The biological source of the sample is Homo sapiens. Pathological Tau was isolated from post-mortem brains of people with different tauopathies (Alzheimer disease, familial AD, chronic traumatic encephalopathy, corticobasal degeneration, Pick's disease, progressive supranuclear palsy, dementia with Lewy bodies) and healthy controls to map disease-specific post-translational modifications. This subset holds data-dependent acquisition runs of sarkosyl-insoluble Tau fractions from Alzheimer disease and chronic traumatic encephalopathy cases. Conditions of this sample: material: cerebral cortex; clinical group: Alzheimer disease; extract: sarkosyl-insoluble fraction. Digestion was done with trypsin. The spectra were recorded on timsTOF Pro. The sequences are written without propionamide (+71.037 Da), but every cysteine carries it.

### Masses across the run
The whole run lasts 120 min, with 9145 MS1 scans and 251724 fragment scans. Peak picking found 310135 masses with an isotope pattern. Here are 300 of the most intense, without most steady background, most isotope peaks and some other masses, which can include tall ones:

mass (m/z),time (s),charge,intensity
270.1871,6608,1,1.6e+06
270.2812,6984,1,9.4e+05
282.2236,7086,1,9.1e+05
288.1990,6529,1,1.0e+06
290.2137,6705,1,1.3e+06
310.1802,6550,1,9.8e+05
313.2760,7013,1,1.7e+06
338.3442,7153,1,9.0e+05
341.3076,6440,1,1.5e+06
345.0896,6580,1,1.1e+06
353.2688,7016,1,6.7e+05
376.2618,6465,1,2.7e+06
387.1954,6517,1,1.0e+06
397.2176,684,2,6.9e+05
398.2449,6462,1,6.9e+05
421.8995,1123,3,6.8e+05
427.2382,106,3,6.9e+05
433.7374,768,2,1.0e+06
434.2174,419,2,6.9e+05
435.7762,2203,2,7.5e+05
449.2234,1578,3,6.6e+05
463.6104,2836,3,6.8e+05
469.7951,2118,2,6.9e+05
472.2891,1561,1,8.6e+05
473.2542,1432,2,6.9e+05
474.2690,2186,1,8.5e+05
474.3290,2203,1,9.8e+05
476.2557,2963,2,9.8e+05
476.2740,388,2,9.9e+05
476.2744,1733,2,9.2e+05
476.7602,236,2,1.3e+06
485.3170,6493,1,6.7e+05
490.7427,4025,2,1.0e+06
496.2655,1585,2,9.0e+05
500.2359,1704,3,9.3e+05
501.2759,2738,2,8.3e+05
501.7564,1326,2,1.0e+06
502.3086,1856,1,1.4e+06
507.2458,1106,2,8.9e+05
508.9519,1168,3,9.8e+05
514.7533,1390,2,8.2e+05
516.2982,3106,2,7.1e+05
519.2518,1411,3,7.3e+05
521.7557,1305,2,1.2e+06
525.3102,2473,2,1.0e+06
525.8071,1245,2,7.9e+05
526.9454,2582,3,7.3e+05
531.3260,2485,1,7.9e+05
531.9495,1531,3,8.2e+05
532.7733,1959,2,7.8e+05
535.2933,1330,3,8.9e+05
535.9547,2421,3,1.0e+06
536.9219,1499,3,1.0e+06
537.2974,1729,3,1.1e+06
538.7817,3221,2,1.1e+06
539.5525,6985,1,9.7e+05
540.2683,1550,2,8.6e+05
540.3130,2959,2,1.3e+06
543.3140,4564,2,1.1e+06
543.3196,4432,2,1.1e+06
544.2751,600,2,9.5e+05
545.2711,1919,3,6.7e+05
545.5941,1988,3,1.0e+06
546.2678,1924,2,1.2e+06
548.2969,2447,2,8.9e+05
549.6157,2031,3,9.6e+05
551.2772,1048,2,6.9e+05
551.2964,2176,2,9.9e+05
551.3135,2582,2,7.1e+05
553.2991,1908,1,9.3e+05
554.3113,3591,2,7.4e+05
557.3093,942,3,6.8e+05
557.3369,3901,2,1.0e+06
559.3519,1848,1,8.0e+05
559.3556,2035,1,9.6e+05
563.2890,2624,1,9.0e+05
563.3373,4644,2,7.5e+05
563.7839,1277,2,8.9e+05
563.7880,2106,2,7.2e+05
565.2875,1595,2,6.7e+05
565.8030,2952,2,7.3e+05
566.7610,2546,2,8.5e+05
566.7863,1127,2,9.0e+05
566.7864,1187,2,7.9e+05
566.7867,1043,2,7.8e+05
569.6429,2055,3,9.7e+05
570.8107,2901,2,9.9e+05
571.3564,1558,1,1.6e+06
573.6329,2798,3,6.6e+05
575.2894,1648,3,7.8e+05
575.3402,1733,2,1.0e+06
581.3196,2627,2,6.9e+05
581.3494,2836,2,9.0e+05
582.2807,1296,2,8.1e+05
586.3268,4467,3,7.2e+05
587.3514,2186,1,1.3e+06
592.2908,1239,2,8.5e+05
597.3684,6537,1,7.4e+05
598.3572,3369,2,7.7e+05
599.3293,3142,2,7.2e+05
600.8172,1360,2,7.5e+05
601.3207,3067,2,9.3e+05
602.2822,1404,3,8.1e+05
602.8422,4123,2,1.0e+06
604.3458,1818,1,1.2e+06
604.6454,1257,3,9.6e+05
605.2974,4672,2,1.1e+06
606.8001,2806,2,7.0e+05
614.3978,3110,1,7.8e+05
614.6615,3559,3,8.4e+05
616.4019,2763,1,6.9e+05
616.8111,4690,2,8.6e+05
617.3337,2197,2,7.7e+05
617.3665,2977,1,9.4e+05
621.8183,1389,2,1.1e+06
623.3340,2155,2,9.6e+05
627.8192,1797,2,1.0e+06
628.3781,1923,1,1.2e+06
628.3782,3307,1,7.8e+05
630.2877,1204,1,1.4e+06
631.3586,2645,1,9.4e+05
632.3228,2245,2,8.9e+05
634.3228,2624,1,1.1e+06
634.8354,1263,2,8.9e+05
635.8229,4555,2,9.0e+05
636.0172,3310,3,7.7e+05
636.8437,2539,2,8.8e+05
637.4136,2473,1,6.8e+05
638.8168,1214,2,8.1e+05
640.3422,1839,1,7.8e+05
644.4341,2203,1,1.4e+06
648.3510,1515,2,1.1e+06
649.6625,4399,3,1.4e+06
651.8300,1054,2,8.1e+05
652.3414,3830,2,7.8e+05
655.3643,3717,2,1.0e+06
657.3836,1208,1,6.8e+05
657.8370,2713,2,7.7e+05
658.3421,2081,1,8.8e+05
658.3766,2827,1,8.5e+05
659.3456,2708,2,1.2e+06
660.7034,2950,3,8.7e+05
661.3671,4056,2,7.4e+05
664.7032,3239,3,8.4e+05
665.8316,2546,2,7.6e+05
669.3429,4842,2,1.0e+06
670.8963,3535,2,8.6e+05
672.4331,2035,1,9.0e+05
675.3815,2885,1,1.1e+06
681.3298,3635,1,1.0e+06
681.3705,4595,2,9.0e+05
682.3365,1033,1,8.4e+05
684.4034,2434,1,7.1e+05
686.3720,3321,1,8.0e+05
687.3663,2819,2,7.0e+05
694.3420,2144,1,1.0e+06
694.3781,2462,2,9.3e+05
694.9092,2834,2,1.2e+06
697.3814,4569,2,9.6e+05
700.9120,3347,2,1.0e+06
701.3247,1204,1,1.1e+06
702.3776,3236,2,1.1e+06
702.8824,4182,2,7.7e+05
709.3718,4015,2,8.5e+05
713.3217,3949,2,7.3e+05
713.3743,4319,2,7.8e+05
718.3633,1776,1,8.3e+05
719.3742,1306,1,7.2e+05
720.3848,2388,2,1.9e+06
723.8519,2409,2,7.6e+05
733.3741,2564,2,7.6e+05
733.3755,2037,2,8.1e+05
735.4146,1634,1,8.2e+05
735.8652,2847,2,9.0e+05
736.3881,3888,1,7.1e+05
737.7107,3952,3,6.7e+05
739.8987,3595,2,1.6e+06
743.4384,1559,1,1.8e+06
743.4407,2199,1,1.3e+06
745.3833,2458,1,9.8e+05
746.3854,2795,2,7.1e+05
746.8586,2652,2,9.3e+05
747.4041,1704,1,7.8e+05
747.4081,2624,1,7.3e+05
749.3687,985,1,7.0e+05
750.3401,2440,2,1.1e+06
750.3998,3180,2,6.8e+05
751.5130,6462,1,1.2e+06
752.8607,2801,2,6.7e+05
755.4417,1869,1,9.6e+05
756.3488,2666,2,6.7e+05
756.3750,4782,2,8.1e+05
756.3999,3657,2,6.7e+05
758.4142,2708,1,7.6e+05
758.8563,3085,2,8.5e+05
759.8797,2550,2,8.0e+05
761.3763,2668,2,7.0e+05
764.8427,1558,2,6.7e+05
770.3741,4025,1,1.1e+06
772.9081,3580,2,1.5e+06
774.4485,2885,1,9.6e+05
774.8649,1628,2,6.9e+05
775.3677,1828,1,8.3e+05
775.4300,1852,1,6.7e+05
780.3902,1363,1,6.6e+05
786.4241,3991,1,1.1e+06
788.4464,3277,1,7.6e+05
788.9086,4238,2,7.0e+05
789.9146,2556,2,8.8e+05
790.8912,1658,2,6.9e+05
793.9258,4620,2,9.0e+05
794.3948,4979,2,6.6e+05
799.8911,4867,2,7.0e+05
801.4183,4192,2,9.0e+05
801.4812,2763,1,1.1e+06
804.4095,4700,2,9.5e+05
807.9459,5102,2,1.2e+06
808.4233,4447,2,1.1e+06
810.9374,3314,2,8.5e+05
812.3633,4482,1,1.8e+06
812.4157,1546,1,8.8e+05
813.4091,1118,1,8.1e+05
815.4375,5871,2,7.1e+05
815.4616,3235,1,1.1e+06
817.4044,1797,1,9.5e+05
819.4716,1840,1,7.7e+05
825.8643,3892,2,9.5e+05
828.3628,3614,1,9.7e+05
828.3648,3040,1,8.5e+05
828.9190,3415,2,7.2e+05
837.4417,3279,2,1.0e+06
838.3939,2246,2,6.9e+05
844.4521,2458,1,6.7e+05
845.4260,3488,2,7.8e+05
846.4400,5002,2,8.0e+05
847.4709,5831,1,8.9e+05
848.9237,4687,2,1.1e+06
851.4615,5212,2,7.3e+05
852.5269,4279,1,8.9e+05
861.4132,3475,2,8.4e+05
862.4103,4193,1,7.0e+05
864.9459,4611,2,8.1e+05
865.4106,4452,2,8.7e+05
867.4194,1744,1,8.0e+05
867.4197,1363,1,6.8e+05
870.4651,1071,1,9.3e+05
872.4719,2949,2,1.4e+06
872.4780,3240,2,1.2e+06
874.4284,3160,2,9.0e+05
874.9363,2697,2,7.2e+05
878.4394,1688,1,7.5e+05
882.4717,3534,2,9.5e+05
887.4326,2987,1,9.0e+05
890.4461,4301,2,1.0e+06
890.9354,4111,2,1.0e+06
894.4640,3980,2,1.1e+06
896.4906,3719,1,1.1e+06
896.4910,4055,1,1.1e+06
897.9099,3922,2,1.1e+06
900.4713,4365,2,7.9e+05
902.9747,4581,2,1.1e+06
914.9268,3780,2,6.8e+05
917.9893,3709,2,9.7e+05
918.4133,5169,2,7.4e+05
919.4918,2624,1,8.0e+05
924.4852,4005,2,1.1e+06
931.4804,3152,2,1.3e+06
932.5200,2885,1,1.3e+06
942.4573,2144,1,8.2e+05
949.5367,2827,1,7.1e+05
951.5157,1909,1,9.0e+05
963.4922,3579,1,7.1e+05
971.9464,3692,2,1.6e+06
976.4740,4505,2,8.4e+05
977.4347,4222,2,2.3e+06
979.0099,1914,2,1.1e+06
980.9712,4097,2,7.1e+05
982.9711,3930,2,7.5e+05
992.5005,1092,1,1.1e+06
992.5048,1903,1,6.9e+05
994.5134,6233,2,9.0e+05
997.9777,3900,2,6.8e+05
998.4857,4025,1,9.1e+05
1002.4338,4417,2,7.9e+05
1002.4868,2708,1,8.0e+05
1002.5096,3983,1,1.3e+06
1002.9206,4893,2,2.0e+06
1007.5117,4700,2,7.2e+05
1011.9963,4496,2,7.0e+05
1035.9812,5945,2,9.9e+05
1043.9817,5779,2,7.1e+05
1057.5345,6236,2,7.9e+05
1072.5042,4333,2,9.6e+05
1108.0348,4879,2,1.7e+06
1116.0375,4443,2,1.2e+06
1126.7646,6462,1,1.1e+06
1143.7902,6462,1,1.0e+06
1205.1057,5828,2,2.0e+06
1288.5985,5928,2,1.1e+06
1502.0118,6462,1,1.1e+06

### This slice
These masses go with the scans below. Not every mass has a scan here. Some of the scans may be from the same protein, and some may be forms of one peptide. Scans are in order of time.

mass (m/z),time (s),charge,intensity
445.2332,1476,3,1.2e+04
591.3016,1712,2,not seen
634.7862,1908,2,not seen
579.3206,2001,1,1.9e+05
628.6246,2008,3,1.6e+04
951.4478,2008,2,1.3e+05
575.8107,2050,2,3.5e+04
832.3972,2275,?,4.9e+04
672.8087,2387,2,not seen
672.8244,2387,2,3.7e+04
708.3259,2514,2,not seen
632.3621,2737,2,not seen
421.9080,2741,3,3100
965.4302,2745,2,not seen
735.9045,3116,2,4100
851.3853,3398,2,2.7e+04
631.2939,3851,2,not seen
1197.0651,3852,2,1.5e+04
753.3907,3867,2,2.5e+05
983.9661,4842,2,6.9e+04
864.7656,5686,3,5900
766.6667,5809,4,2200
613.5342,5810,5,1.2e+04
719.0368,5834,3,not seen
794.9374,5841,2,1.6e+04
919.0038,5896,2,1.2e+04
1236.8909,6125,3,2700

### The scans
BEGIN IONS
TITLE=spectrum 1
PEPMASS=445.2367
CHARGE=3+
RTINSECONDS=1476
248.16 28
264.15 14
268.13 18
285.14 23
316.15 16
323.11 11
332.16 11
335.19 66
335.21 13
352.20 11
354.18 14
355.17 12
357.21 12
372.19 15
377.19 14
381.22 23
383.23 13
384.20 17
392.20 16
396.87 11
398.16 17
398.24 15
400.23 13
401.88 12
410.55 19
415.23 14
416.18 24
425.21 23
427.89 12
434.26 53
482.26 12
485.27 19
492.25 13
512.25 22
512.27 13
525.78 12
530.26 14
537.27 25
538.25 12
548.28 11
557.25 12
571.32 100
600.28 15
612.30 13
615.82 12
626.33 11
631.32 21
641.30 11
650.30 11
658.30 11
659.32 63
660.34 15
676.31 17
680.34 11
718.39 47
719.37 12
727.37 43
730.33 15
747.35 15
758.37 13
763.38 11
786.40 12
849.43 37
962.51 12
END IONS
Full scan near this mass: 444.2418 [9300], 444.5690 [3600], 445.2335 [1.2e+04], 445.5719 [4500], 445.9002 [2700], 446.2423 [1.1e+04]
Best hit: NKEIMFHVSTK - 99%
Source protein: Rap1 GTPase-activating protein 1 (RAP1GAP, P47736)
Fragment annotation: 248.16 y2; 335.19 y3; 434.26 y4; 571.32 y5; 718.39 y6; 849.43 y7; 962.51 y8; 372.19 b3; 485.27 b4; 763.38 b6; 537.27 y9-H2O++; 354.18 b3-H2O; 384.20 internal FHV; 416.18 internal MFH; 425.21 internal HVST

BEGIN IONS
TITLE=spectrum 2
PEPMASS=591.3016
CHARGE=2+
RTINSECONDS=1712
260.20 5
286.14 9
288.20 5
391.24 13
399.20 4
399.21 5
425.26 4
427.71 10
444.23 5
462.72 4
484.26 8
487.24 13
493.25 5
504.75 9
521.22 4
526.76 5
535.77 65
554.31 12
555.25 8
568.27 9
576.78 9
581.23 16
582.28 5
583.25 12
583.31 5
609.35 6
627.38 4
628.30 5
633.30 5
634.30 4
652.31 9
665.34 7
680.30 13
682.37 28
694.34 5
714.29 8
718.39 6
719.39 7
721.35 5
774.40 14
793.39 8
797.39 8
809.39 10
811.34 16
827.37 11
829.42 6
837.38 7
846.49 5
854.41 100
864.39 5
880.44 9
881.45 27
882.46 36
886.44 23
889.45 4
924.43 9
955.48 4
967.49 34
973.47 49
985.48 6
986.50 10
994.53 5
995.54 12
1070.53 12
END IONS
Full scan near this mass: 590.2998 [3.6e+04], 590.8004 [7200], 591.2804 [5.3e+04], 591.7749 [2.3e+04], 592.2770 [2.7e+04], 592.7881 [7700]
Best hit: DVIGDQEHLR - 99%
Source protein: Rap1 GTPase-activating protein 1 (RAP1GAP, P47736)
Fragment annotation: 288.20 y2; 425.26 y3; 554.31 y4; 682.37 y5; 797.39 y6; 399.20 y6++; 854.41 y7; 427.71 y7++; 967.49 y8; 484.26 y8++; 628.30 b6; 665.34 y5-NH3; 837.38 y7-NH3; 286.14 internal IGD

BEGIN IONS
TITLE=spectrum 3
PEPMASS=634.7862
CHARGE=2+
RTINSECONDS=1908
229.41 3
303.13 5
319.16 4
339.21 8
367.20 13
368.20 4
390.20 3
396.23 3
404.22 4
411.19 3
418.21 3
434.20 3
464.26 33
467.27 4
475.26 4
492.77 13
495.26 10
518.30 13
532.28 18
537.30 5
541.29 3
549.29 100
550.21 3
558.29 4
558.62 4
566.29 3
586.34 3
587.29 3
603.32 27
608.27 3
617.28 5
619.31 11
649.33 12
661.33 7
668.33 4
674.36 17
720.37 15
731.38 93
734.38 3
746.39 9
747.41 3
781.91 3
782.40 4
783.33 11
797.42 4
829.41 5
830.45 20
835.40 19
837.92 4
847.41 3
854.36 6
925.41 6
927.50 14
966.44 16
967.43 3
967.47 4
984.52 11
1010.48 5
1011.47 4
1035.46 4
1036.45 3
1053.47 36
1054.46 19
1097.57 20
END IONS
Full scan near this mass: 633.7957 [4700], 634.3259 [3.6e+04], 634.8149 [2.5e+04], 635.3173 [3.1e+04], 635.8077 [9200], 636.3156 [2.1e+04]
Best hit: SQSMDAMGLSNK - 99%
Source protein: Rap1 GTPase-activating protein 1 (RAP1GAP, P47736)
Fragment annotation: 518.30 y5; 649.33 y6; 720.37 y7; 835.40 y8; 966.44 y9; 1053.47 y10; 303.13 b3; 1035.46 y10-H2O; 1036.45 y10-NH3

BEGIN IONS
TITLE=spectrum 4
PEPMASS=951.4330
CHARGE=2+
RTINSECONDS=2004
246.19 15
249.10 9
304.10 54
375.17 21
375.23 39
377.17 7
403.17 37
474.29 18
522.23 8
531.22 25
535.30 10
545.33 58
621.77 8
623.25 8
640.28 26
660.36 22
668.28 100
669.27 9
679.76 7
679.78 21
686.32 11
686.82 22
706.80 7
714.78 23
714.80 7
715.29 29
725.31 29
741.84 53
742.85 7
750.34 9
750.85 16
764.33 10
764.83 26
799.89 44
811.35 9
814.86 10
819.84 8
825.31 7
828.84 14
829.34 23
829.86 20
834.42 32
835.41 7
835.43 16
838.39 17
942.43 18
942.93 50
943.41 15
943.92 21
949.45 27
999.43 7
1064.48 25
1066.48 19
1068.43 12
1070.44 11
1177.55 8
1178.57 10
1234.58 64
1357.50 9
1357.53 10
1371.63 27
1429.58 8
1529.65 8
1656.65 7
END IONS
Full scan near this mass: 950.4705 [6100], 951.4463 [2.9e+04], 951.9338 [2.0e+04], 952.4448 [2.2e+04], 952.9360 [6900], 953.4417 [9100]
Best hit: CEVQHGIDDSSDAVEVK - 99%
Source protein: Brevican core protein (BCAN, Q96GW7)
Fragment annotation: 246.19 y2; 375.23 y3; 474.29 y4; 545.33 y5; 660.36 y6; 834.42 y8; 949.45 y9; 1064.48 y10; 1177.55 y11; 1234.58 y12; 1371.63 y13; 686.32 y13++; 799.89 y15++; 304.10 b2; 403.17 b3; 531.22 b4; 668.28 b5; 725.31 b6; 838.39 b7; 1068.43 b9; 621.77 b11++; 1357.53 b12; 714.78 b13++; 764.33 b14++; 1656.65 b15; 828.84 b15++; 741.84 y14-NH3++; 819.84 b15-H2O++; 375.17 a3; 640.28 a5; 942.43 precursor-H2O++; 942.93 precursor-NH3++; 829.34 b15++ isotope

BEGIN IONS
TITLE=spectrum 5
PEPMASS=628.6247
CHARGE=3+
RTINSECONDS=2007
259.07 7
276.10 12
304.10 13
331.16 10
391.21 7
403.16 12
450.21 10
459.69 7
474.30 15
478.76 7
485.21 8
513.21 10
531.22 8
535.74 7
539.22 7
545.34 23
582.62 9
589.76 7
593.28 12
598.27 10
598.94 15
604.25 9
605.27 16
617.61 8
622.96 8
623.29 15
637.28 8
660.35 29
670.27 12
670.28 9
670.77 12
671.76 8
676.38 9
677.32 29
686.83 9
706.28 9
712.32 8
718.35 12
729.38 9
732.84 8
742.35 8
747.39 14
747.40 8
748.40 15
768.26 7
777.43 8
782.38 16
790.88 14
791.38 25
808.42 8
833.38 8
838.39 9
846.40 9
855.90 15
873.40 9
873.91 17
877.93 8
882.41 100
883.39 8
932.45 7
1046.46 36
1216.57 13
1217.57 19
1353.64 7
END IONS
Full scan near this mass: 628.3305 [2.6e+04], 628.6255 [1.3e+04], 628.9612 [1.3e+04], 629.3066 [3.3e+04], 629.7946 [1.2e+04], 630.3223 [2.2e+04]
Best hit: CEVQHGIDDS(-18.01)SDAVEVK - 30%; alternatively CEVQHGID(-18.01)DSSDAVEVK - 25%; alternatively CEVQHGIDD(-18.01)SSDAVEVK - 25%
Source protein: Brevican core protein (BCAN, Q96GW7)
Fragment annotation (first sequence): 474.30 y4; 545.34 y5; 660.35 y6; 747.39 y7; 1046.46 y10; 1216.57 y12; 1353.64 y13; 677.32 y13++; 790.88 y15++; 304.10 b2; 403.16 b3; 531.22 b4; 838.39 b7; 670.27 b12++; 729.38 y7-H2O; 732.84 y14-NH3++; 782.38 y15-NH3++; 846.40 y16-H2O++; 513.21 b4-H2O; 276.10 a2; 670.77 b12++ isotope; 791.38 y15++ isotope

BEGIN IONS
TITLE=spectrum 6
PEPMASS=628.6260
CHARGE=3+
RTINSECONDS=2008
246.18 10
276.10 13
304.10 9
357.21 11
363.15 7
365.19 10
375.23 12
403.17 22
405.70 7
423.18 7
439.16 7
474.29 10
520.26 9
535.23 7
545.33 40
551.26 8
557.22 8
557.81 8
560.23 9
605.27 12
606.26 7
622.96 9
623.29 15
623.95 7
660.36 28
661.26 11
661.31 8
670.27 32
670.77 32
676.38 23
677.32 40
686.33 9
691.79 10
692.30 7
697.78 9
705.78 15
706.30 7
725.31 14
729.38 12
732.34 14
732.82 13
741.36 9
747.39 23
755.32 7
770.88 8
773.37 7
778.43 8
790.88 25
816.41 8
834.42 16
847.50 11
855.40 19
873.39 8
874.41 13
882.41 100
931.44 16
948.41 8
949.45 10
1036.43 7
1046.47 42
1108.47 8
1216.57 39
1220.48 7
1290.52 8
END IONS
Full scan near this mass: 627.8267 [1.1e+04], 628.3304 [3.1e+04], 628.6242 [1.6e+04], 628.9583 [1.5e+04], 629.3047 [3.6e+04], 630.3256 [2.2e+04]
Best hit: no peptide assigned

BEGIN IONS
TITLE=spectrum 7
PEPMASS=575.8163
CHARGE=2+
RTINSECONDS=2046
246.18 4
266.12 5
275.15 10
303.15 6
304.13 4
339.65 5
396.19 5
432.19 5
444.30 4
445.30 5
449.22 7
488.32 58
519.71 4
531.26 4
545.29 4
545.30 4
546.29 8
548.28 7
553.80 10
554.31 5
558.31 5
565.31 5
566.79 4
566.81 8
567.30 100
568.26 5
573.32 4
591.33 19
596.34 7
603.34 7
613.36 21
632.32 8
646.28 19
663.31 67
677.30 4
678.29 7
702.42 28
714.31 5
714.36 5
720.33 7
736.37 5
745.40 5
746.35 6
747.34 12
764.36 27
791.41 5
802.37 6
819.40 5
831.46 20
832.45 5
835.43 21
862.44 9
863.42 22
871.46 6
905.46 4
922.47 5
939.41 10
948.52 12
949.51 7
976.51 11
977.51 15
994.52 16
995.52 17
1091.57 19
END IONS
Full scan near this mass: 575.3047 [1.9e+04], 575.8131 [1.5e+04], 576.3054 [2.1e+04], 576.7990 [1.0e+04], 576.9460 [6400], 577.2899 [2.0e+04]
Best hit: RYEVDTVLR - 99%
Source protein: Brevican core protein (BCAN, Q96GW7)
Fragment annotation: 488.32 y4; 603.34 y5; 702.42 y6; 831.46 y7; 994.52 y8; 548.28 b4; 663.31 b5; 764.36 b6; 863.42 b7; 976.51 b8; 303.15 b2-NH3; 432.19 b3-NH3; 531.26 b4-NH3; 646.28 b5-NH3; 746.35 b6-H2O; 747.34 b6-NH3; 835.43 a7; 948.52 a8; 566.81 precursor-H2O++; 567.30 precursor-NH3++; 995.52 y8 isotope

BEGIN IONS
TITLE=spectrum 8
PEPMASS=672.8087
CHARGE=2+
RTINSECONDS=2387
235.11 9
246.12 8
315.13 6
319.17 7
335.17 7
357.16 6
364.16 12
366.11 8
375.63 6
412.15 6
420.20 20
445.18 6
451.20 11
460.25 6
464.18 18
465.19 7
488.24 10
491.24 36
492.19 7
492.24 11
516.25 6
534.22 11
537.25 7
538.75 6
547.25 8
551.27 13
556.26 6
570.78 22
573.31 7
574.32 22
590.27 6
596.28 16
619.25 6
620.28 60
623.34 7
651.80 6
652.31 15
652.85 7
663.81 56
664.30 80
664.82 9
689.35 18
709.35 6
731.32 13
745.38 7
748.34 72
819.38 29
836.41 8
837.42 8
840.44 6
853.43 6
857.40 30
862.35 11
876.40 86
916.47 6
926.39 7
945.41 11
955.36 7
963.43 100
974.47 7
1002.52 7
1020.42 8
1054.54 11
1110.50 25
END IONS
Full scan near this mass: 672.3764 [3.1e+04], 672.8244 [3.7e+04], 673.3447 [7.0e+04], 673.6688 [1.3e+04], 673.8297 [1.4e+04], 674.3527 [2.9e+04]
Best hit: FSFSGAQEACAR - 99%
Source protein: Brevican core protein (BCAN, Q96GW7)
Fragment annotation: 420.20 y3; 491.24 y4; 620.28 y5; 748.34 y6; 819.38 y7; 876.40 y8; 963.43 y9; 1110.50 y10; 235.11 b2; 731.32 y6-NH3; 590.27 y11-H2O++; 364.16 b3-H2O; 451.20 b4-H2O; 663.81 precursor-H2O++; 664.30 precursor-H2O++ isotope

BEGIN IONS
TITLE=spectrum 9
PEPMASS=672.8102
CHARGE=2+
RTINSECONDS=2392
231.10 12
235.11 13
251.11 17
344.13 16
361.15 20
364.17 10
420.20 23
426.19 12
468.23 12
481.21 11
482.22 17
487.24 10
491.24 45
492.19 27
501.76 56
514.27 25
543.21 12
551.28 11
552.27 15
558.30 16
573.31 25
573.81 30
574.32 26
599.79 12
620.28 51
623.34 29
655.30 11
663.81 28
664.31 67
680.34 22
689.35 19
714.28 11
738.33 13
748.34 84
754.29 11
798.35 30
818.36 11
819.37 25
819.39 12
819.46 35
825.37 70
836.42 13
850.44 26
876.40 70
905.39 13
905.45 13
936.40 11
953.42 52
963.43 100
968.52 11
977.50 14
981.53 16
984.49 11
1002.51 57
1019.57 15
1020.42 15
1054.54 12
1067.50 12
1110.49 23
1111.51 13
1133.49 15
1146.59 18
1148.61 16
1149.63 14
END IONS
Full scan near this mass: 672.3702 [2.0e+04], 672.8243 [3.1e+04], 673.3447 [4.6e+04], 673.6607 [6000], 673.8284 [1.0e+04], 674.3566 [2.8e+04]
The same precursor as scan 8 and at about the same time. Recurring here: scan 8's y3, y4, y5, y6, y7, y8, y9 and y10.
Best hit: FSFSGAQEACAR - 99%
Source protein: Brevican core protein (BCAN, Q96GW7)
Fragment annotation: 420.20 y3; 491.24 y4; 620.28 y5; 748.34 y6; 819.37 y7; 876.40 y8; 963.43 y9; 482.22 y9++; 1110.49 y10; 235.11 b2; 364.17 b3-H2O; 663.81 precursor-H2O++

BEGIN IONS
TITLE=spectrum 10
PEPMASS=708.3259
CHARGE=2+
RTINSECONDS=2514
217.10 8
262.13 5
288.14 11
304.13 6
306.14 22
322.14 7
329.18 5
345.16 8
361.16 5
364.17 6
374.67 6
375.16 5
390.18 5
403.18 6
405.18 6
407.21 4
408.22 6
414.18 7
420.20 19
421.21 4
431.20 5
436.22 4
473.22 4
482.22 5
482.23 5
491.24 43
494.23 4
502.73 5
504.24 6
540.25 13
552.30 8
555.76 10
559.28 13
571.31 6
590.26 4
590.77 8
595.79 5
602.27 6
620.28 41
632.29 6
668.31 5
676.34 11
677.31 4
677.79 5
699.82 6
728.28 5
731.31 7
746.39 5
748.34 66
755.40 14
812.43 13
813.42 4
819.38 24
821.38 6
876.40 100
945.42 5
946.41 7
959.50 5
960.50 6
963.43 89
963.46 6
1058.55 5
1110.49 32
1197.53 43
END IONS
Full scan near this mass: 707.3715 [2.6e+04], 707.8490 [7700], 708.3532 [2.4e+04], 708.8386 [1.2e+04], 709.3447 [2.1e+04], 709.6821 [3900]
Against scan 9, this peptide measures about 71.03 Da heavier. Recurring here: scan 9's y4, y5, y6, y7, y8, y9, y9++ and y10. Shifted by that mass: scan 9's b2 to 306.14 (b3 here).
Best hit: AFSFSGAQEACAR - 99%
Source protein: Brevican core protein (BCAN, Q96GW7)
Fragment annotation: 420.20 y3; 491.24 y4; 620.28 y5; 748.34 y6; 374.67 y6++; 819.38 y7; 876.40 y8; 963.43 y9; 482.22 y9++; 1110.49 y10; 555.76 y10++; 1197.53 y11; 306.14 b3; 540.25 b5; 668.31 b7; 403.18 y3-NH3; 602.27 y5-H2O; 731.31 y6-NH3; 945.42 y9-H2O; 946.41 y9-NH3; 473.22 y9-H2O++; 590.26 y11-H2O++; 288.14 b3-H2O; 699.82 precursor-NH3++; 304.13 internal SFS-H2O; 322.14 internal SFS

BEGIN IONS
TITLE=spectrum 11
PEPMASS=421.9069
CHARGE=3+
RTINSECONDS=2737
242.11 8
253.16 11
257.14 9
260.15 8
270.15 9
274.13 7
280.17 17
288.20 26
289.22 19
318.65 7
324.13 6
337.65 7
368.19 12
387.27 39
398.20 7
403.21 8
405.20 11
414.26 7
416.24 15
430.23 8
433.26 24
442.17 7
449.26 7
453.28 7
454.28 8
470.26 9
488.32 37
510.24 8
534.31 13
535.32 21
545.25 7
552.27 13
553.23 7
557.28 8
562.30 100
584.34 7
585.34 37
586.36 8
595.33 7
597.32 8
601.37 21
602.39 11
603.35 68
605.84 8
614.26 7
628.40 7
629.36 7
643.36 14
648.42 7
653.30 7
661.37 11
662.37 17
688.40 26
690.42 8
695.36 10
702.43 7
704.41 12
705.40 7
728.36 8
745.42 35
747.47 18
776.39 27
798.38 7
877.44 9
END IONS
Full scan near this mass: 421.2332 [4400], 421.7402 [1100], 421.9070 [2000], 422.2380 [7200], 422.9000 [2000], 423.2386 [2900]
Compared with scan 7, this peptide measures about 113.08 Da heavier. The peaks in common include that scan's y4, y5 and y6. Moved by the same mass: scan 7's b4 to 661.37 (b5 here), b5 to 776.39 (b6 here), b6 to 877.44 (b7 here).
Best hit: LRYEVDTVLR - 99%
Source protein: Brevican core protein (BCAN, Q96GW7)
Fragment annotation: 288.20 y2; 387.27 y3; 488.32 y4; 603.35 y5; 702.43 y6; 416.24 y7++; 433.26 b3; 562.30 b4; 661.37 b5; 776.39 b6; 877.44 b7; 585.34 y5-H2O; 253.16 b2-NH3; 643.36 b5-H2O; 534.31 a4

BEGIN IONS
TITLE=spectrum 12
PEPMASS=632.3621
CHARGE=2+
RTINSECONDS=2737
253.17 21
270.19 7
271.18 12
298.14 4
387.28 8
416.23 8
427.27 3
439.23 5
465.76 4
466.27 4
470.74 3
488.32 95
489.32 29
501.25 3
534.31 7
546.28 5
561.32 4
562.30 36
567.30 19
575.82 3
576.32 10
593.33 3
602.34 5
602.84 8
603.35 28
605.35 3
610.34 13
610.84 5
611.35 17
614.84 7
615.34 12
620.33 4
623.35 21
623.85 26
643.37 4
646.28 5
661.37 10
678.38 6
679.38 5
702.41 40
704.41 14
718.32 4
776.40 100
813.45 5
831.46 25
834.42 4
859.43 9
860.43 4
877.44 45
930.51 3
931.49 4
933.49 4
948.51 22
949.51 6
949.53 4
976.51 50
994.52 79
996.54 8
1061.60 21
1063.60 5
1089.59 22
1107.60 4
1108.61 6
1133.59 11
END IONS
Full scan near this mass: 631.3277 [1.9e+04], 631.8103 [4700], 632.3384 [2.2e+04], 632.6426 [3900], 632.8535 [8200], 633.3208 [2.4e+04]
The same neutral mass as scan 11, in a different charge state and at about the same time. The peaks in common include that scan's b4, b5, b6, b7, y3, y4, y5 and y6.
Best hit: LRYEVDTVLR - 99%
Source protein: Brevican core protein (BCAN, Q96GW7)
Fragment annotation: 387.28 y3; 488.32 y4; 603.35 y5; 702.41 y6; 831.46 y7; 994.52 y8; 575.82 y9++; 270.19 b2; 562.30 b4; 661.37 b5; 776.40 b6; 877.44 b7; 439.23 b7++; 976.51 b8; 1089.59 b9; 271.18 y2-NH3; 813.45 y7-H2O; 1133.59 y9-NH3; 567.30 y9-NH3++; 253.17 b2-NH3; 859.43 b7-H2O; 860.43 b7-NH3; 948.51 a8; 1061.60 a9; 623.35 precursor-H2O++; 623.85 precursor-NH3++

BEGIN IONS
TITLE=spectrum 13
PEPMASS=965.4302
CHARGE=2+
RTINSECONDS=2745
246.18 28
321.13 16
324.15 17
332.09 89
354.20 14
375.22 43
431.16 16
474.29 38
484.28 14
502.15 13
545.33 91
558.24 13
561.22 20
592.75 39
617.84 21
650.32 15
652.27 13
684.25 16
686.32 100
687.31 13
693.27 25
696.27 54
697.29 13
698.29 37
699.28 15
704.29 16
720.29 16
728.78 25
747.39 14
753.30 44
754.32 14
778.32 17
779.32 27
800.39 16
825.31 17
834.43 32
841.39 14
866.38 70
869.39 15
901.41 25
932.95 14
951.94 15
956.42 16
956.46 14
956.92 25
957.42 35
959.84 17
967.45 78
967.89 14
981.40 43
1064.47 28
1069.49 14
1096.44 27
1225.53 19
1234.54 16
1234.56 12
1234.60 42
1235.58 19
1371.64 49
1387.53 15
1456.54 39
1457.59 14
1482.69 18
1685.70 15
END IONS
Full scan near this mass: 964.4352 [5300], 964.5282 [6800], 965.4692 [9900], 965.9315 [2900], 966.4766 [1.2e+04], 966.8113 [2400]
Compared with scan 4, the neutral mass is about 27.99 Da heavier. Recurring here: that scan's y3, y4, y5, y8, y10, y12, y13 and y13++. Moved by the same mass: that scan's b2 to 332.09, b3 to 431.16, b5 to 696.27, b6 to 753.30, b7 to 866.38.
Best hit: (+27.99)-CEVQHGIDDSSDAVEVK - 55%
Source protein: Brevican core protein (BCAN, Q96GW7), if the peptide is right
Fragment annotation: 246.18 y2; 375.22 y3; 474.29 y4; 545.33 y5; 747.39 y7; 834.43 y8; 1064.47 y10; 1234.60 y12; 1371.64 y13; 686.32 y13++; 332.09 b2; 431.16 b3; 696.27 b5; 753.30 b6; 866.38 b7; 981.40 b8; 1096.44 b9; 693.27 b12++; 1456.54 b13; 728.78 b13++; 778.32 b14++; 1482.69 y14-NH3; 684.25 b12-H2O++; 720.29 b13-NH3++; 956.42 precursor-H2O++; 956.92 precursor-NH3++; 957.42 precursor-NH3++ isotope

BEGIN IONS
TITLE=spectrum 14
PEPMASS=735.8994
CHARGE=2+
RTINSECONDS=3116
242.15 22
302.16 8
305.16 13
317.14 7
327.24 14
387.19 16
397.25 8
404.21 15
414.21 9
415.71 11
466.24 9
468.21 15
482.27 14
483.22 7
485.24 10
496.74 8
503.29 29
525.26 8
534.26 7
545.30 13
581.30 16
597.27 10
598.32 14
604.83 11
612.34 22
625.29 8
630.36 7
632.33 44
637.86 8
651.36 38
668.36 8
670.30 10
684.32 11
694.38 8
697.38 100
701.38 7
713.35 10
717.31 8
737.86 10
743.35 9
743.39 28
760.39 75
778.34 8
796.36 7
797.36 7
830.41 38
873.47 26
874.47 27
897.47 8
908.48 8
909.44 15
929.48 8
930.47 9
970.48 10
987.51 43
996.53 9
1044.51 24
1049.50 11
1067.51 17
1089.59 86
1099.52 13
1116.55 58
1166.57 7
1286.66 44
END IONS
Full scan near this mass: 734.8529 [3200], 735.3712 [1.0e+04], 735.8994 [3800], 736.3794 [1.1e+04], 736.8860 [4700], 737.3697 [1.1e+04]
Best hit: AIGIENIQEVQEK - 99%
Source protein: Rap1 GTPase-activating protein 1 (RAP1GAP, P47736)
Fragment annotation: 404.21 y3; 503.29 y4; 632.33 y5; 760.39 y6; 873.47 y7; 987.51 y8; 1116.55 y9; 1286.66 y11; 242.15 b3; 598.32 b6; 387.19 y3-NH3; 743.35 y6-NH3; 970.48 y8-NH3; 1099.52 y9-NH3; 581.30 b6-NH3; 694.38 b7-NH3; 485.24 internal ENIQ; 874.47 y7 isotope

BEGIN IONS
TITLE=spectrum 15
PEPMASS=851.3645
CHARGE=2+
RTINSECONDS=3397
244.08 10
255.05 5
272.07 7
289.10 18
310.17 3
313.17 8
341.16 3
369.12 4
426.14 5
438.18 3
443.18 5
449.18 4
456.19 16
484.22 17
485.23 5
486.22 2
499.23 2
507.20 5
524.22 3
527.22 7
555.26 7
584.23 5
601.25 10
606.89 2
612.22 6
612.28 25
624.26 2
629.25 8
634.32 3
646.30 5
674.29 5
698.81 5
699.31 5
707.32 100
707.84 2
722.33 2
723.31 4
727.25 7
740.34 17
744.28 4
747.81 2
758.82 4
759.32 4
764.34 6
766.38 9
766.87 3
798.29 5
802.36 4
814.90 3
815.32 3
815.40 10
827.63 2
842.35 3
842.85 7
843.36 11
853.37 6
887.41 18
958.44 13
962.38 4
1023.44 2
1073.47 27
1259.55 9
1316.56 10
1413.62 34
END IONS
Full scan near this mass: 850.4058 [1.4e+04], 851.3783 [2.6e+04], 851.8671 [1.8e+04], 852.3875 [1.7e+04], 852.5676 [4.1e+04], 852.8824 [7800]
Best hit: CNPGWDAFQGACYK - 99%
Source protein: Brevican core protein (BCAN, Q96GW7)
Fragment annotation: 310.17 y2; 484.22 y3; 555.26 y4; 612.28 y5; 740.34 y6; 887.41 y7; 958.44 y8; 1073.47 y9; 1259.55 y10; 1316.56 y11; 1413.62 y12; 707.32 y12++; 764.34 y13++; 289.10 b2; 443.18 b4; 629.25 b5; 744.28 b6; 815.32 b7; 962.38 b8; 723.31 y6-NH3; 698.81 y12-NH3++; 272.07 b2-NH3; 369.12 b3-NH3; 426.14 b4-NH3; 612.22 b5-NH3; 727.25 b6-NH3; 798.29 b7-NH3; 601.25 a5; 842.35 precursor-H2O++; 842.85 precursor-NH3++; 341.16 internal PGW; 456.19 internal PGWD; 527.22 internal PGWDA; 674.29 internal PGWDAF; 699.31 y12-NH3++ isotope; 843.36 precursor-NH3++ isotope

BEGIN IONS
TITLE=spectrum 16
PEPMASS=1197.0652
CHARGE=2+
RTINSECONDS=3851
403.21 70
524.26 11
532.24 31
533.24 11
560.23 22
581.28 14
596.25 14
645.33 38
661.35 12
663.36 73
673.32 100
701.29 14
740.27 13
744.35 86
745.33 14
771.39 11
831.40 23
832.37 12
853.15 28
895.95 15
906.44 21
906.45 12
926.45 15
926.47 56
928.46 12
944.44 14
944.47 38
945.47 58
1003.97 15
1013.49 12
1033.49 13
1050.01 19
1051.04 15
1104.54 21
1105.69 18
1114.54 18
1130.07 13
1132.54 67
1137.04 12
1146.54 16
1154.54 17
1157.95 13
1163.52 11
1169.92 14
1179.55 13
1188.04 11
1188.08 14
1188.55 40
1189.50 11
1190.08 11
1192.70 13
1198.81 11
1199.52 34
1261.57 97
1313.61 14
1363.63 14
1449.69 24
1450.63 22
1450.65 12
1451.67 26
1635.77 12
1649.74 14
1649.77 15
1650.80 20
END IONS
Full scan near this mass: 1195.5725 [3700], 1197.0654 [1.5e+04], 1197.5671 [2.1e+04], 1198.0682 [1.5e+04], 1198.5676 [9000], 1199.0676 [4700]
Best hit: MYGAHLASISTPEEQDFINNR - 99%
Source protein: Brevican core protein (BCAN, Q96GW7)
Fragment annotation: 403.21 y3; 663.36 y5; 906.44 y7; 1261.57 y10; 1649.77 y14; 1050.01 y19++; 560.23 b5; 673.32 b6; 744.35 b7; 831.40 b8; 944.47 b9; 1132.54 b11; 926.45 b9-H2O; 1013.49 b10-H2O; 1114.54 b11-H2O; 1188.04 precursor-H2O++; 1188.55 precursor-NH3++

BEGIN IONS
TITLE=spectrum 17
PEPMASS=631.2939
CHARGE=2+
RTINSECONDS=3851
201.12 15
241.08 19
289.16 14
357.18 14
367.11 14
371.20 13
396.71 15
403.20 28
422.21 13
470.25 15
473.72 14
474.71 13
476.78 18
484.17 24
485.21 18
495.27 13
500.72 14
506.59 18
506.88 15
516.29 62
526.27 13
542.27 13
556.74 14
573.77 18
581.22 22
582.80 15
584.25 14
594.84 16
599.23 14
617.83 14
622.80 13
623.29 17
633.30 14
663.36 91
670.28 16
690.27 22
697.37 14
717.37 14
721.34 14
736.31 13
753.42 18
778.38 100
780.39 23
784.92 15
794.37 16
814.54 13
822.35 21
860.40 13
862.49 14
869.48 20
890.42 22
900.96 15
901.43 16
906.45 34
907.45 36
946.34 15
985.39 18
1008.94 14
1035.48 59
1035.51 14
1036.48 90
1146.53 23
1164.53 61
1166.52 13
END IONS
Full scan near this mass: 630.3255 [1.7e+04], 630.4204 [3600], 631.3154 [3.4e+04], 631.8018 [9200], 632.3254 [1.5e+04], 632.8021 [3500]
Compared with scan 16, the neutral mass is about 1131.54 Da lighter. Recurring here: scan 16's y3, y5 and y7.
Best hit: PEEQDFINNR - 99%
Source protein: Brevican core protein (BCAN, Q96GW7)
Fragment annotation: 289.16 y2; 403.20 y3; 516.29 y4; 663.36 y5; 778.38 y6; 906.45 y7; 1035.48 y8; 1164.53 y9; 599.23 b5; 1146.53 y9-H2O; 573.77 y9-H2O++; 581.22 b5-H2O; 907.45 y7 isotope

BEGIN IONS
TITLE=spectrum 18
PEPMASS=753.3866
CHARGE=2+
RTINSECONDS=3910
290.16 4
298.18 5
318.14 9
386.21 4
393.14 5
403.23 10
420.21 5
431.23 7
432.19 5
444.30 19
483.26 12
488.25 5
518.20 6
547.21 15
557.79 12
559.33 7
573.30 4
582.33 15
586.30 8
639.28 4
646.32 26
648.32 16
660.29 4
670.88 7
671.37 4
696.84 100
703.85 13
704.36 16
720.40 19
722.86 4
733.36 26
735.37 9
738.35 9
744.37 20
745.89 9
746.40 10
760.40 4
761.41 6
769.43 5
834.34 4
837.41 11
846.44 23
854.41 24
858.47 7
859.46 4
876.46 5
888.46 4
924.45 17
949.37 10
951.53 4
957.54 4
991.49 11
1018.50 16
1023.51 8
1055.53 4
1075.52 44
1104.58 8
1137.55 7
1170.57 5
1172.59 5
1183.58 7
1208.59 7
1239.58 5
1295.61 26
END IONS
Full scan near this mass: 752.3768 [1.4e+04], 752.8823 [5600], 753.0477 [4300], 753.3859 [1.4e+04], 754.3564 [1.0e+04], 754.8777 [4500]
Best hit: LPGYGGDLCDVGLR - 90%
Source protein: Brevican core protein (BCAN, Q96GW7)
Fragment annotation: 444.30 y4; 559.33 y5; 733.36 y6; 846.44 y7; 1018.50 y9; 1075.52 y10; 1295.61 y12; 696.84 y13++; 431.23 b4; 488.25 b5; 660.29 b7; 403.23 a4; 744.37 precursor-H2O++; 318.14 internal PGY; 393.14 internal YGGD; 432.19 internal PGYGG; 547.21 internal PGYGGD

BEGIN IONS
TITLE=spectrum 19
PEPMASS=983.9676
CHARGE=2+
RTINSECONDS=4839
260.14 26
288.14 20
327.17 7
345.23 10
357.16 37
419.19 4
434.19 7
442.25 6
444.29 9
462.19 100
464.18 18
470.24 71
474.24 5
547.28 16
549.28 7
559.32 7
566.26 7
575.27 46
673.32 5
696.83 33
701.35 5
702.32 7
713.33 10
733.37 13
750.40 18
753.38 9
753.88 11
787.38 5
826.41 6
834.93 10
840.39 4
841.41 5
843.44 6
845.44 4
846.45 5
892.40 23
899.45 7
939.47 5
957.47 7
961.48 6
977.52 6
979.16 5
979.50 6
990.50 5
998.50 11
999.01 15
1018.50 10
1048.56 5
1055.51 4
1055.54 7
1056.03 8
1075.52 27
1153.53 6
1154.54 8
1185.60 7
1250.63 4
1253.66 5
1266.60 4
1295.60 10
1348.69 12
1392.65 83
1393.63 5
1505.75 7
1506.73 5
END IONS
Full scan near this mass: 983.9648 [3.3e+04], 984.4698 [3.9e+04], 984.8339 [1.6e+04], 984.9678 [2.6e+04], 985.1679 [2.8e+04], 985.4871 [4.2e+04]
Compared with scan 18, this peptide measures about 461.16 Da heavier. Recurring here: scan 18's y4, y5, y6, y7, y9, y10, y12 and y13++. Shifted by that mass: that scan's b4 to 892.40 (b7 here).
Best hit: CLCLPGYGGDLCDVGLR - 99%
Source protein: Brevican core protein (BCAN, Q96GW7)
Fragment annotation: 345.23 y3; 444.29 y4; 559.32 y5; 733.37 y6; 846.45 y7; 961.48 y8; 1018.50 y9; 1075.52 y10; 1295.60 y12; 1392.65 y13; 696.83 y13++; 1505.75 y14; 753.38 y14++; 840.39 y15++; 288.14 b2; 462.19 b3; 575.27 b4; 892.40 b7; 260.14 a2; 434.19 a3; 547.28 a4; 753.88 y14++ isotope
Likely interfering peptide: QQPTQFINPETPGYVGFANLPNQVHR (3+, m/z 984.83): 750.40 y6; 843.44 b7; 957.47 b8; 1048.56 y9

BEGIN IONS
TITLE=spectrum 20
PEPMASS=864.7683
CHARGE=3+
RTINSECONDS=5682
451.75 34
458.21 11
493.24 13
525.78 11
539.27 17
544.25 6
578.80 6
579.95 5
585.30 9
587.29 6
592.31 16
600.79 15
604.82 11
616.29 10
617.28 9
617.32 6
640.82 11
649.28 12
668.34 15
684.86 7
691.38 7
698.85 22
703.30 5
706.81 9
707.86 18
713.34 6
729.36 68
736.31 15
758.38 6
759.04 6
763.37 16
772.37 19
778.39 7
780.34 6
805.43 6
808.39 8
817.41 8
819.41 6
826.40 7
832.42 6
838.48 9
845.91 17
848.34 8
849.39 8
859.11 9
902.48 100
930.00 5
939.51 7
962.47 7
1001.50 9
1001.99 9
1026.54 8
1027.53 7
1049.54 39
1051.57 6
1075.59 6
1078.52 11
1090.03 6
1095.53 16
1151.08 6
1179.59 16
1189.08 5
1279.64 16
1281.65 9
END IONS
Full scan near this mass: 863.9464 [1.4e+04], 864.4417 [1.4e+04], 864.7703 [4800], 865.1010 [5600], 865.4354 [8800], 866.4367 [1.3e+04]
Best hit: TYHDVIPISCLTEFPNVVQM(+15.99)AK - 99%
Source protein: Rap1 GTPase-activating protein 1 (RAP1GAP, P47736)
Fragment annotation: 493.24 y4; 592.31 y5; 691.38 y6; 805.43 y7; 902.48 y8; 451.75 y8++; 1049.54 y9; 1279.64 y11; 729.36 b6; 826.40 b7; 939.51 b8; 1026.54 b9; 600.79 b10++; 707.86 b12++; 772.37 b13++; 845.91 b14++; 838.48 y8-CH4SO; 808.39 b7-H2O; 698.85 b12-H2O++; 763.37 b13-H2O++; 859.11 precursor-NH3+++; 585.30 internal PISCL

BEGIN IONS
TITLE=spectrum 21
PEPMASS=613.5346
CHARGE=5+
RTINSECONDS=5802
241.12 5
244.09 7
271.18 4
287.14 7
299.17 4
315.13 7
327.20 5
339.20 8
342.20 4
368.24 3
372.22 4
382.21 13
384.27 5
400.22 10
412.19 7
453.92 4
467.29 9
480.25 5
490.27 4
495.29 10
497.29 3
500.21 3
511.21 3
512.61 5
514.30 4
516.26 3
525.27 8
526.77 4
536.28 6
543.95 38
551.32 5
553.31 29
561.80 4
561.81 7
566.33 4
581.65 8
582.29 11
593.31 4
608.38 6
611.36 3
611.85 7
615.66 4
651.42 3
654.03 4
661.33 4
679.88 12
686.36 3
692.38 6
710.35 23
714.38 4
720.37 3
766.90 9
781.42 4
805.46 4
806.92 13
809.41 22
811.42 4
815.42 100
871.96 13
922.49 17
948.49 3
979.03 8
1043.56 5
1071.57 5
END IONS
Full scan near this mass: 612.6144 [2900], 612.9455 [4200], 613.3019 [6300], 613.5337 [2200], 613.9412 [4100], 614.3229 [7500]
Best hit: AGDAPLQGVLGGALTIPCHVHYLRPPPSR - 99%
Source protein: Brevican core protein (BCAN, Q96GW7)
Fragment annotation: 553.31 y5; 561.81 y9++; 611.36 y10++; 679.88 y11++; 766.90 y12++; 815.42 y13++; 543.95 y13+++; 871.96 y14++; 581.65 y14+++; 979.03 y16++; 1071.57 y19++; 244.09 b3; 315.13 b4; 412.19 b5; 525.27 b6; 710.35 b8; 809.41 b9; 922.49 b10; 536.28 y5-NH3; 692.38 y6-NH3; 805.46 y7-NH3; 806.92 y13-NH3++; 287.14 a4; 781.42 a9; 299.17 internal LQG; 327.20 internal GVLG; 339.20 internal PLQ; 495.29 internal PLQGV; 608.38 internal PLQGVL

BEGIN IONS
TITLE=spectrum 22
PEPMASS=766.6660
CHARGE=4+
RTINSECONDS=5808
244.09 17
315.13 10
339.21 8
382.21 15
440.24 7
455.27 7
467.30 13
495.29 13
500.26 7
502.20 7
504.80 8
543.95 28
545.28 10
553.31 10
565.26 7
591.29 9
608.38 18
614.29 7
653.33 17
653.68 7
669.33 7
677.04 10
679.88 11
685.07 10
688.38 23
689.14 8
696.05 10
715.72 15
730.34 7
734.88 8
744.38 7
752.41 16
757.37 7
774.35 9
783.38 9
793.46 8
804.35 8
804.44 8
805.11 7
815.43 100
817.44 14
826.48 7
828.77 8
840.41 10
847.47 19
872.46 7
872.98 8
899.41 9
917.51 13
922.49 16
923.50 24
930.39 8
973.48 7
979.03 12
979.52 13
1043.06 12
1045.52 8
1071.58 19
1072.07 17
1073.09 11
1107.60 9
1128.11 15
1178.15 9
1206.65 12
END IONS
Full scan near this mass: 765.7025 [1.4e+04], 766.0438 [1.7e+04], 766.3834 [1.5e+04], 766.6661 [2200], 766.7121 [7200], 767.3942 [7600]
The same neutral mass as scan 21, in a different charge state and at about the same time. The peaks in common include scan 21's b4, b10, y5, y11++, y13++, y13+++, y16++ and y19++.
Best hit: AGDAPLQGVLGGALTIPCHVHYLRPPPSR - 90%
Source protein: Brevican core protein (BCAN, Q96GW7)
Fragment annotation: 553.31 y5; 679.88 y11++; 815.43 y13++; 543.95 y13+++; 979.03 y16++; 1043.06 y18++; 1071.58 y19++; 1128.11 y20++; 752.41 y20+++; 804.44 y22+++; 244.09 b3; 315.13 b4; 653.33 b7; 922.49 b10; 979.52 b11; 608.38 internal PLQGVL

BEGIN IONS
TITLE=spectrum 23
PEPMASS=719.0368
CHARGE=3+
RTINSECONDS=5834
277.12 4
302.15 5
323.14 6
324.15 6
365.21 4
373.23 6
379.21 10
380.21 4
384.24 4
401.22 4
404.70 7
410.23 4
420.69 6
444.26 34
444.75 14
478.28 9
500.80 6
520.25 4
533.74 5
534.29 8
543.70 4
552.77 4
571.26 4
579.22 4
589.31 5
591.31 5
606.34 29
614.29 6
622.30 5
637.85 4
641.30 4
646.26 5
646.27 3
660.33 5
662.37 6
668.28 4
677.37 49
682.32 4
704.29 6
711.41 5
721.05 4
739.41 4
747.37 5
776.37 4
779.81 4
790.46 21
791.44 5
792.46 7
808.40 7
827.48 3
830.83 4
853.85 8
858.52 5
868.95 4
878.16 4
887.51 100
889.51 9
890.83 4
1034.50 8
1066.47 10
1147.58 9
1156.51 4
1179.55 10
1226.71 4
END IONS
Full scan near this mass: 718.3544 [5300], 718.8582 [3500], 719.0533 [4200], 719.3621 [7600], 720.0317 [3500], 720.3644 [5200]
Best hit: MGLVSCGP(+15.99)PPELPLAQVFGR - 85%; alternatively MGLVSCGPP(+15.99)PELPLAQVFGR - 5%
Source protein: Brevican core protein (BCAN, Q96GW7)
Fragment annotation (first sequence): 379.21 y3; 478.28 y4; 606.34 y5; 677.37 y6; 790.46 y7; 887.51 y8; 444.26 y8++; 500.80 y9++; 1226.71 y11; 662.37 y12++; 302.15 b3; 401.22 b4; 589.31 y5-NH3; 868.95 y16-H2O++; 373.23 a4; 324.15 internal PPE; 534.29 internal PPELP

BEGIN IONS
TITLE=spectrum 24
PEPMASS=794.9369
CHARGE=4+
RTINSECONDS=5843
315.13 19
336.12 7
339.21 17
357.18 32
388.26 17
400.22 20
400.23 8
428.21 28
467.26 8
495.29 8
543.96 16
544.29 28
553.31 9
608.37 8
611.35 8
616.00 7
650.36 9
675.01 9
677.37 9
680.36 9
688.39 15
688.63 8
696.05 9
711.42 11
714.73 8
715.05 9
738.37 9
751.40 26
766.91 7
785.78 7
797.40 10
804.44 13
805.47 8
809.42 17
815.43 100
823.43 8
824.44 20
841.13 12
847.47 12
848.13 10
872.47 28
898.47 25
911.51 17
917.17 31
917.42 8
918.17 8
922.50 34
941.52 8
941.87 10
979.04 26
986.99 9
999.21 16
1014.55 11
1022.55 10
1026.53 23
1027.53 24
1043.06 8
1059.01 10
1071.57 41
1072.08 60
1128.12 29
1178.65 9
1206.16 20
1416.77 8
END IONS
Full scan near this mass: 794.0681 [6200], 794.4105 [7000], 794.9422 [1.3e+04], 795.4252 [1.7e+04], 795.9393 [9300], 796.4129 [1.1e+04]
Compared with scan 21, the neutral mass is about 113.08 Da heavier. The peaks in common include scan 21's y5, y10++, y13++, y13+++, y16++ and y19++. Shifted by that mass: that scan's b3 to 357.18 (b4 here), b4 to 428.21 (b5 here), b8 to 823.43 (b9 here), b9 to 922.50 (b10 here).
Best hit: IAGDAPLQGVLGGALTIPCHVHYLRPPPSR - 90%
Source protein: Brevican core protein (BCAN, Q96GW7)
Fragment annotation: 553.31 y5; 611.35 y10++; 815.43 y13++; 543.96 y13+++; 979.04 y16++; 1014.55 y17++; 1043.06 y18++; 1071.57 y19++; 1128.12 y20++; 1206.16 y22++; 804.44 y22+++; 917.17 y25+++; 357.18 b4; 428.21 b5; 823.43 b9; 922.50 b10; 805.47 y7-NH3; 1416.77 b16-H2O; 400.22 a5; 339.21 internal PLQ; 495.29 internal PLQGV; 608.37 internal PLQGVL; 544.29 y13+++ isotope; 1072.08 y19++ isotope

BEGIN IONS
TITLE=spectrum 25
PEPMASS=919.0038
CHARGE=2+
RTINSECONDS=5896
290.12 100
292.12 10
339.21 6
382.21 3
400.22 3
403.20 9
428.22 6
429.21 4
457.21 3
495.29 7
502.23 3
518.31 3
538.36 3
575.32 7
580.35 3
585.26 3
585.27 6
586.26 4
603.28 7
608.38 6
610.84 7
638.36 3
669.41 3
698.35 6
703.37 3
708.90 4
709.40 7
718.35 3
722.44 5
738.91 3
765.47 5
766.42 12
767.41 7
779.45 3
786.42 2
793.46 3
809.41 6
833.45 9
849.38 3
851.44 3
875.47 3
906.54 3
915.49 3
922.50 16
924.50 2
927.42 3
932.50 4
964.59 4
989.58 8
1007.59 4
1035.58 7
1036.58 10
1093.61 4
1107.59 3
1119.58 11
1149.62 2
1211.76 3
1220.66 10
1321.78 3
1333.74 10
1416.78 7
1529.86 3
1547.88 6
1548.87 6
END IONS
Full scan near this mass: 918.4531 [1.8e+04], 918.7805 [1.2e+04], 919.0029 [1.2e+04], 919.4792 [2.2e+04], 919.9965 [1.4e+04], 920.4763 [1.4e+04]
Best hit: IAGDAPLQGVLGGALTIPC - 99%
Source protein: Brevican core protein (BCAN, Q96GW7)
Fragment annotation: 290.12 y2; 403.20 y3; 915.49 y9; 428.22 b5; 638.36 b7; 766.42 b8; 922.50 b10; 1035.58 b11; 1149.62 b13; 1220.66 b14; 1333.74 b15; 1547.88 b17; 1416.78 b16-H2O; 1529.86 b17-H2O; 400.22 a5; 1007.59 a11; 495.29 internal PLQGV; 608.38 internal PLQGVL

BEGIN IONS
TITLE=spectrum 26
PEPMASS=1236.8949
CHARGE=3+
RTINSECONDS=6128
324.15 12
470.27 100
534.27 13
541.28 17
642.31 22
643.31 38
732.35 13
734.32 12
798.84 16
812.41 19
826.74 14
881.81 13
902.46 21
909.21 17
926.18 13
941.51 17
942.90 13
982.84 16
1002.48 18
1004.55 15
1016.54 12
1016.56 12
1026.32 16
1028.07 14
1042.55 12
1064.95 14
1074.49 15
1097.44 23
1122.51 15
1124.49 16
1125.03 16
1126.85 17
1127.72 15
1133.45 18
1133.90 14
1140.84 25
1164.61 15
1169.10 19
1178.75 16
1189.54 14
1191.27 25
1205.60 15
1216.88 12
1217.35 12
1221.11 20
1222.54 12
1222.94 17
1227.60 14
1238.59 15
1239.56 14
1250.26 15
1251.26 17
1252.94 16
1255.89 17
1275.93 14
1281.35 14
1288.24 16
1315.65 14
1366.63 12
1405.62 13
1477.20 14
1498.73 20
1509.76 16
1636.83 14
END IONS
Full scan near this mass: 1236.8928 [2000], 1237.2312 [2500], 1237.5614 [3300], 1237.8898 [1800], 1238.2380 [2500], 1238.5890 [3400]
Best hit: NYGVVDPDDLYDVYCYAEDLNGELFLGDPPEK - 60%
Source protein: Brevican core protein (BCAN, Q96GW7), if the peptide is right
Fragment annotation: 642.31 y6; 902.46 y8; 1315.65 y12; 1122.51 y19++

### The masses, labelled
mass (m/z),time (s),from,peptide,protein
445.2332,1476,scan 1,NKEIMFHVSTK,RAP1GAP
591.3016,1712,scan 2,DVIGDQEHLR,RAP1GAP
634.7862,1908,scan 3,SQSMDAMGLSNK,RAP1GAP
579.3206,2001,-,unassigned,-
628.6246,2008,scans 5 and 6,CEVQHGIDDS(-18.01)SDAVEVK (site uncertain),BCAN
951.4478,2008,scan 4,CEVQHGIDDSSDAVEVK,BCAN
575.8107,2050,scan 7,RYEVDTVLR,BCAN
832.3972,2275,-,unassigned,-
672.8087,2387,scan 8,FSFSGAQEACAR,BCAN
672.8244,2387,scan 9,FSFSGAQEACAR,BCAN
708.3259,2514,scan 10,AFSFSGAQEACAR,BCAN
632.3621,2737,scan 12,LRYEVDTVLR,BCAN
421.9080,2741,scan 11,LRYEVDTVLR,BCAN
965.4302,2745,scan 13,(+27.99)-CEVQHGIDDSSDAVEVK (uncertain),"BCAN, if the peptide is right"
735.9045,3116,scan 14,AIGIENIQEVQEK,RAP1GAP
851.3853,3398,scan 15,CNPGWDAFQGACYK,BCAN
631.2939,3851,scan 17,PEEQDFINNR,BCAN
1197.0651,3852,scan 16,MYGAHLASISTPEEQDFINNR,BCAN
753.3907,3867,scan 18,LPGYGGDLCDVGLR,BCAN
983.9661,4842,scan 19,CLCLPGYGGDLCDVGLR,BCAN
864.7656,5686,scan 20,TYHDVIPISCLTEFPNVVQM(+15.99)AK,RAP1GAP
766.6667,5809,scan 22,AGDAPLQGVLGGALTIPCHVHYLRPPPSR,BCAN
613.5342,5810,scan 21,AGDAPLQGVLGGALTIPCHVHYLRPPPSR,BCAN
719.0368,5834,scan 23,MGLVSCGP(+15.99)PPELPLAQVFGR (site uncertain),BCAN
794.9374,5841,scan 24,IAGDAPLQGVLGGALTIPCHVHYLRPPPSR,BCAN
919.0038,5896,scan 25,IAGDAPLQGVLGGALTIPC,BCAN
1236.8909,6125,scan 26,NYGVVDPDDLYDVYCYAEDLNGELFLGDPPEK (uncertain),"BCAN, if the peptide is right"

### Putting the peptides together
- Scans 1, 2, 3, 14 and 20: 5 peptides of Rap1 GTPase-activating protein 1 (RAP1GAP, P47736). These scans cover residues 119-128, 137-158, 261-271, 439-450 and 500-512 of its 663 residues.
- Scans 4, 5, 7, 8, 9, 10, 11, 12, 15, 16, 17, 18, 19, 21, 22, 23, 24 and 25: 14 peptides of Brevican core protein (BCAN, Q96GW7). These scans cover residues 39-68, 137-153, 169-181, 670-686, 688-701, 718-738, 810-829 and 832-841 of its 911 residues. Scans 13 and 26 may belong here too.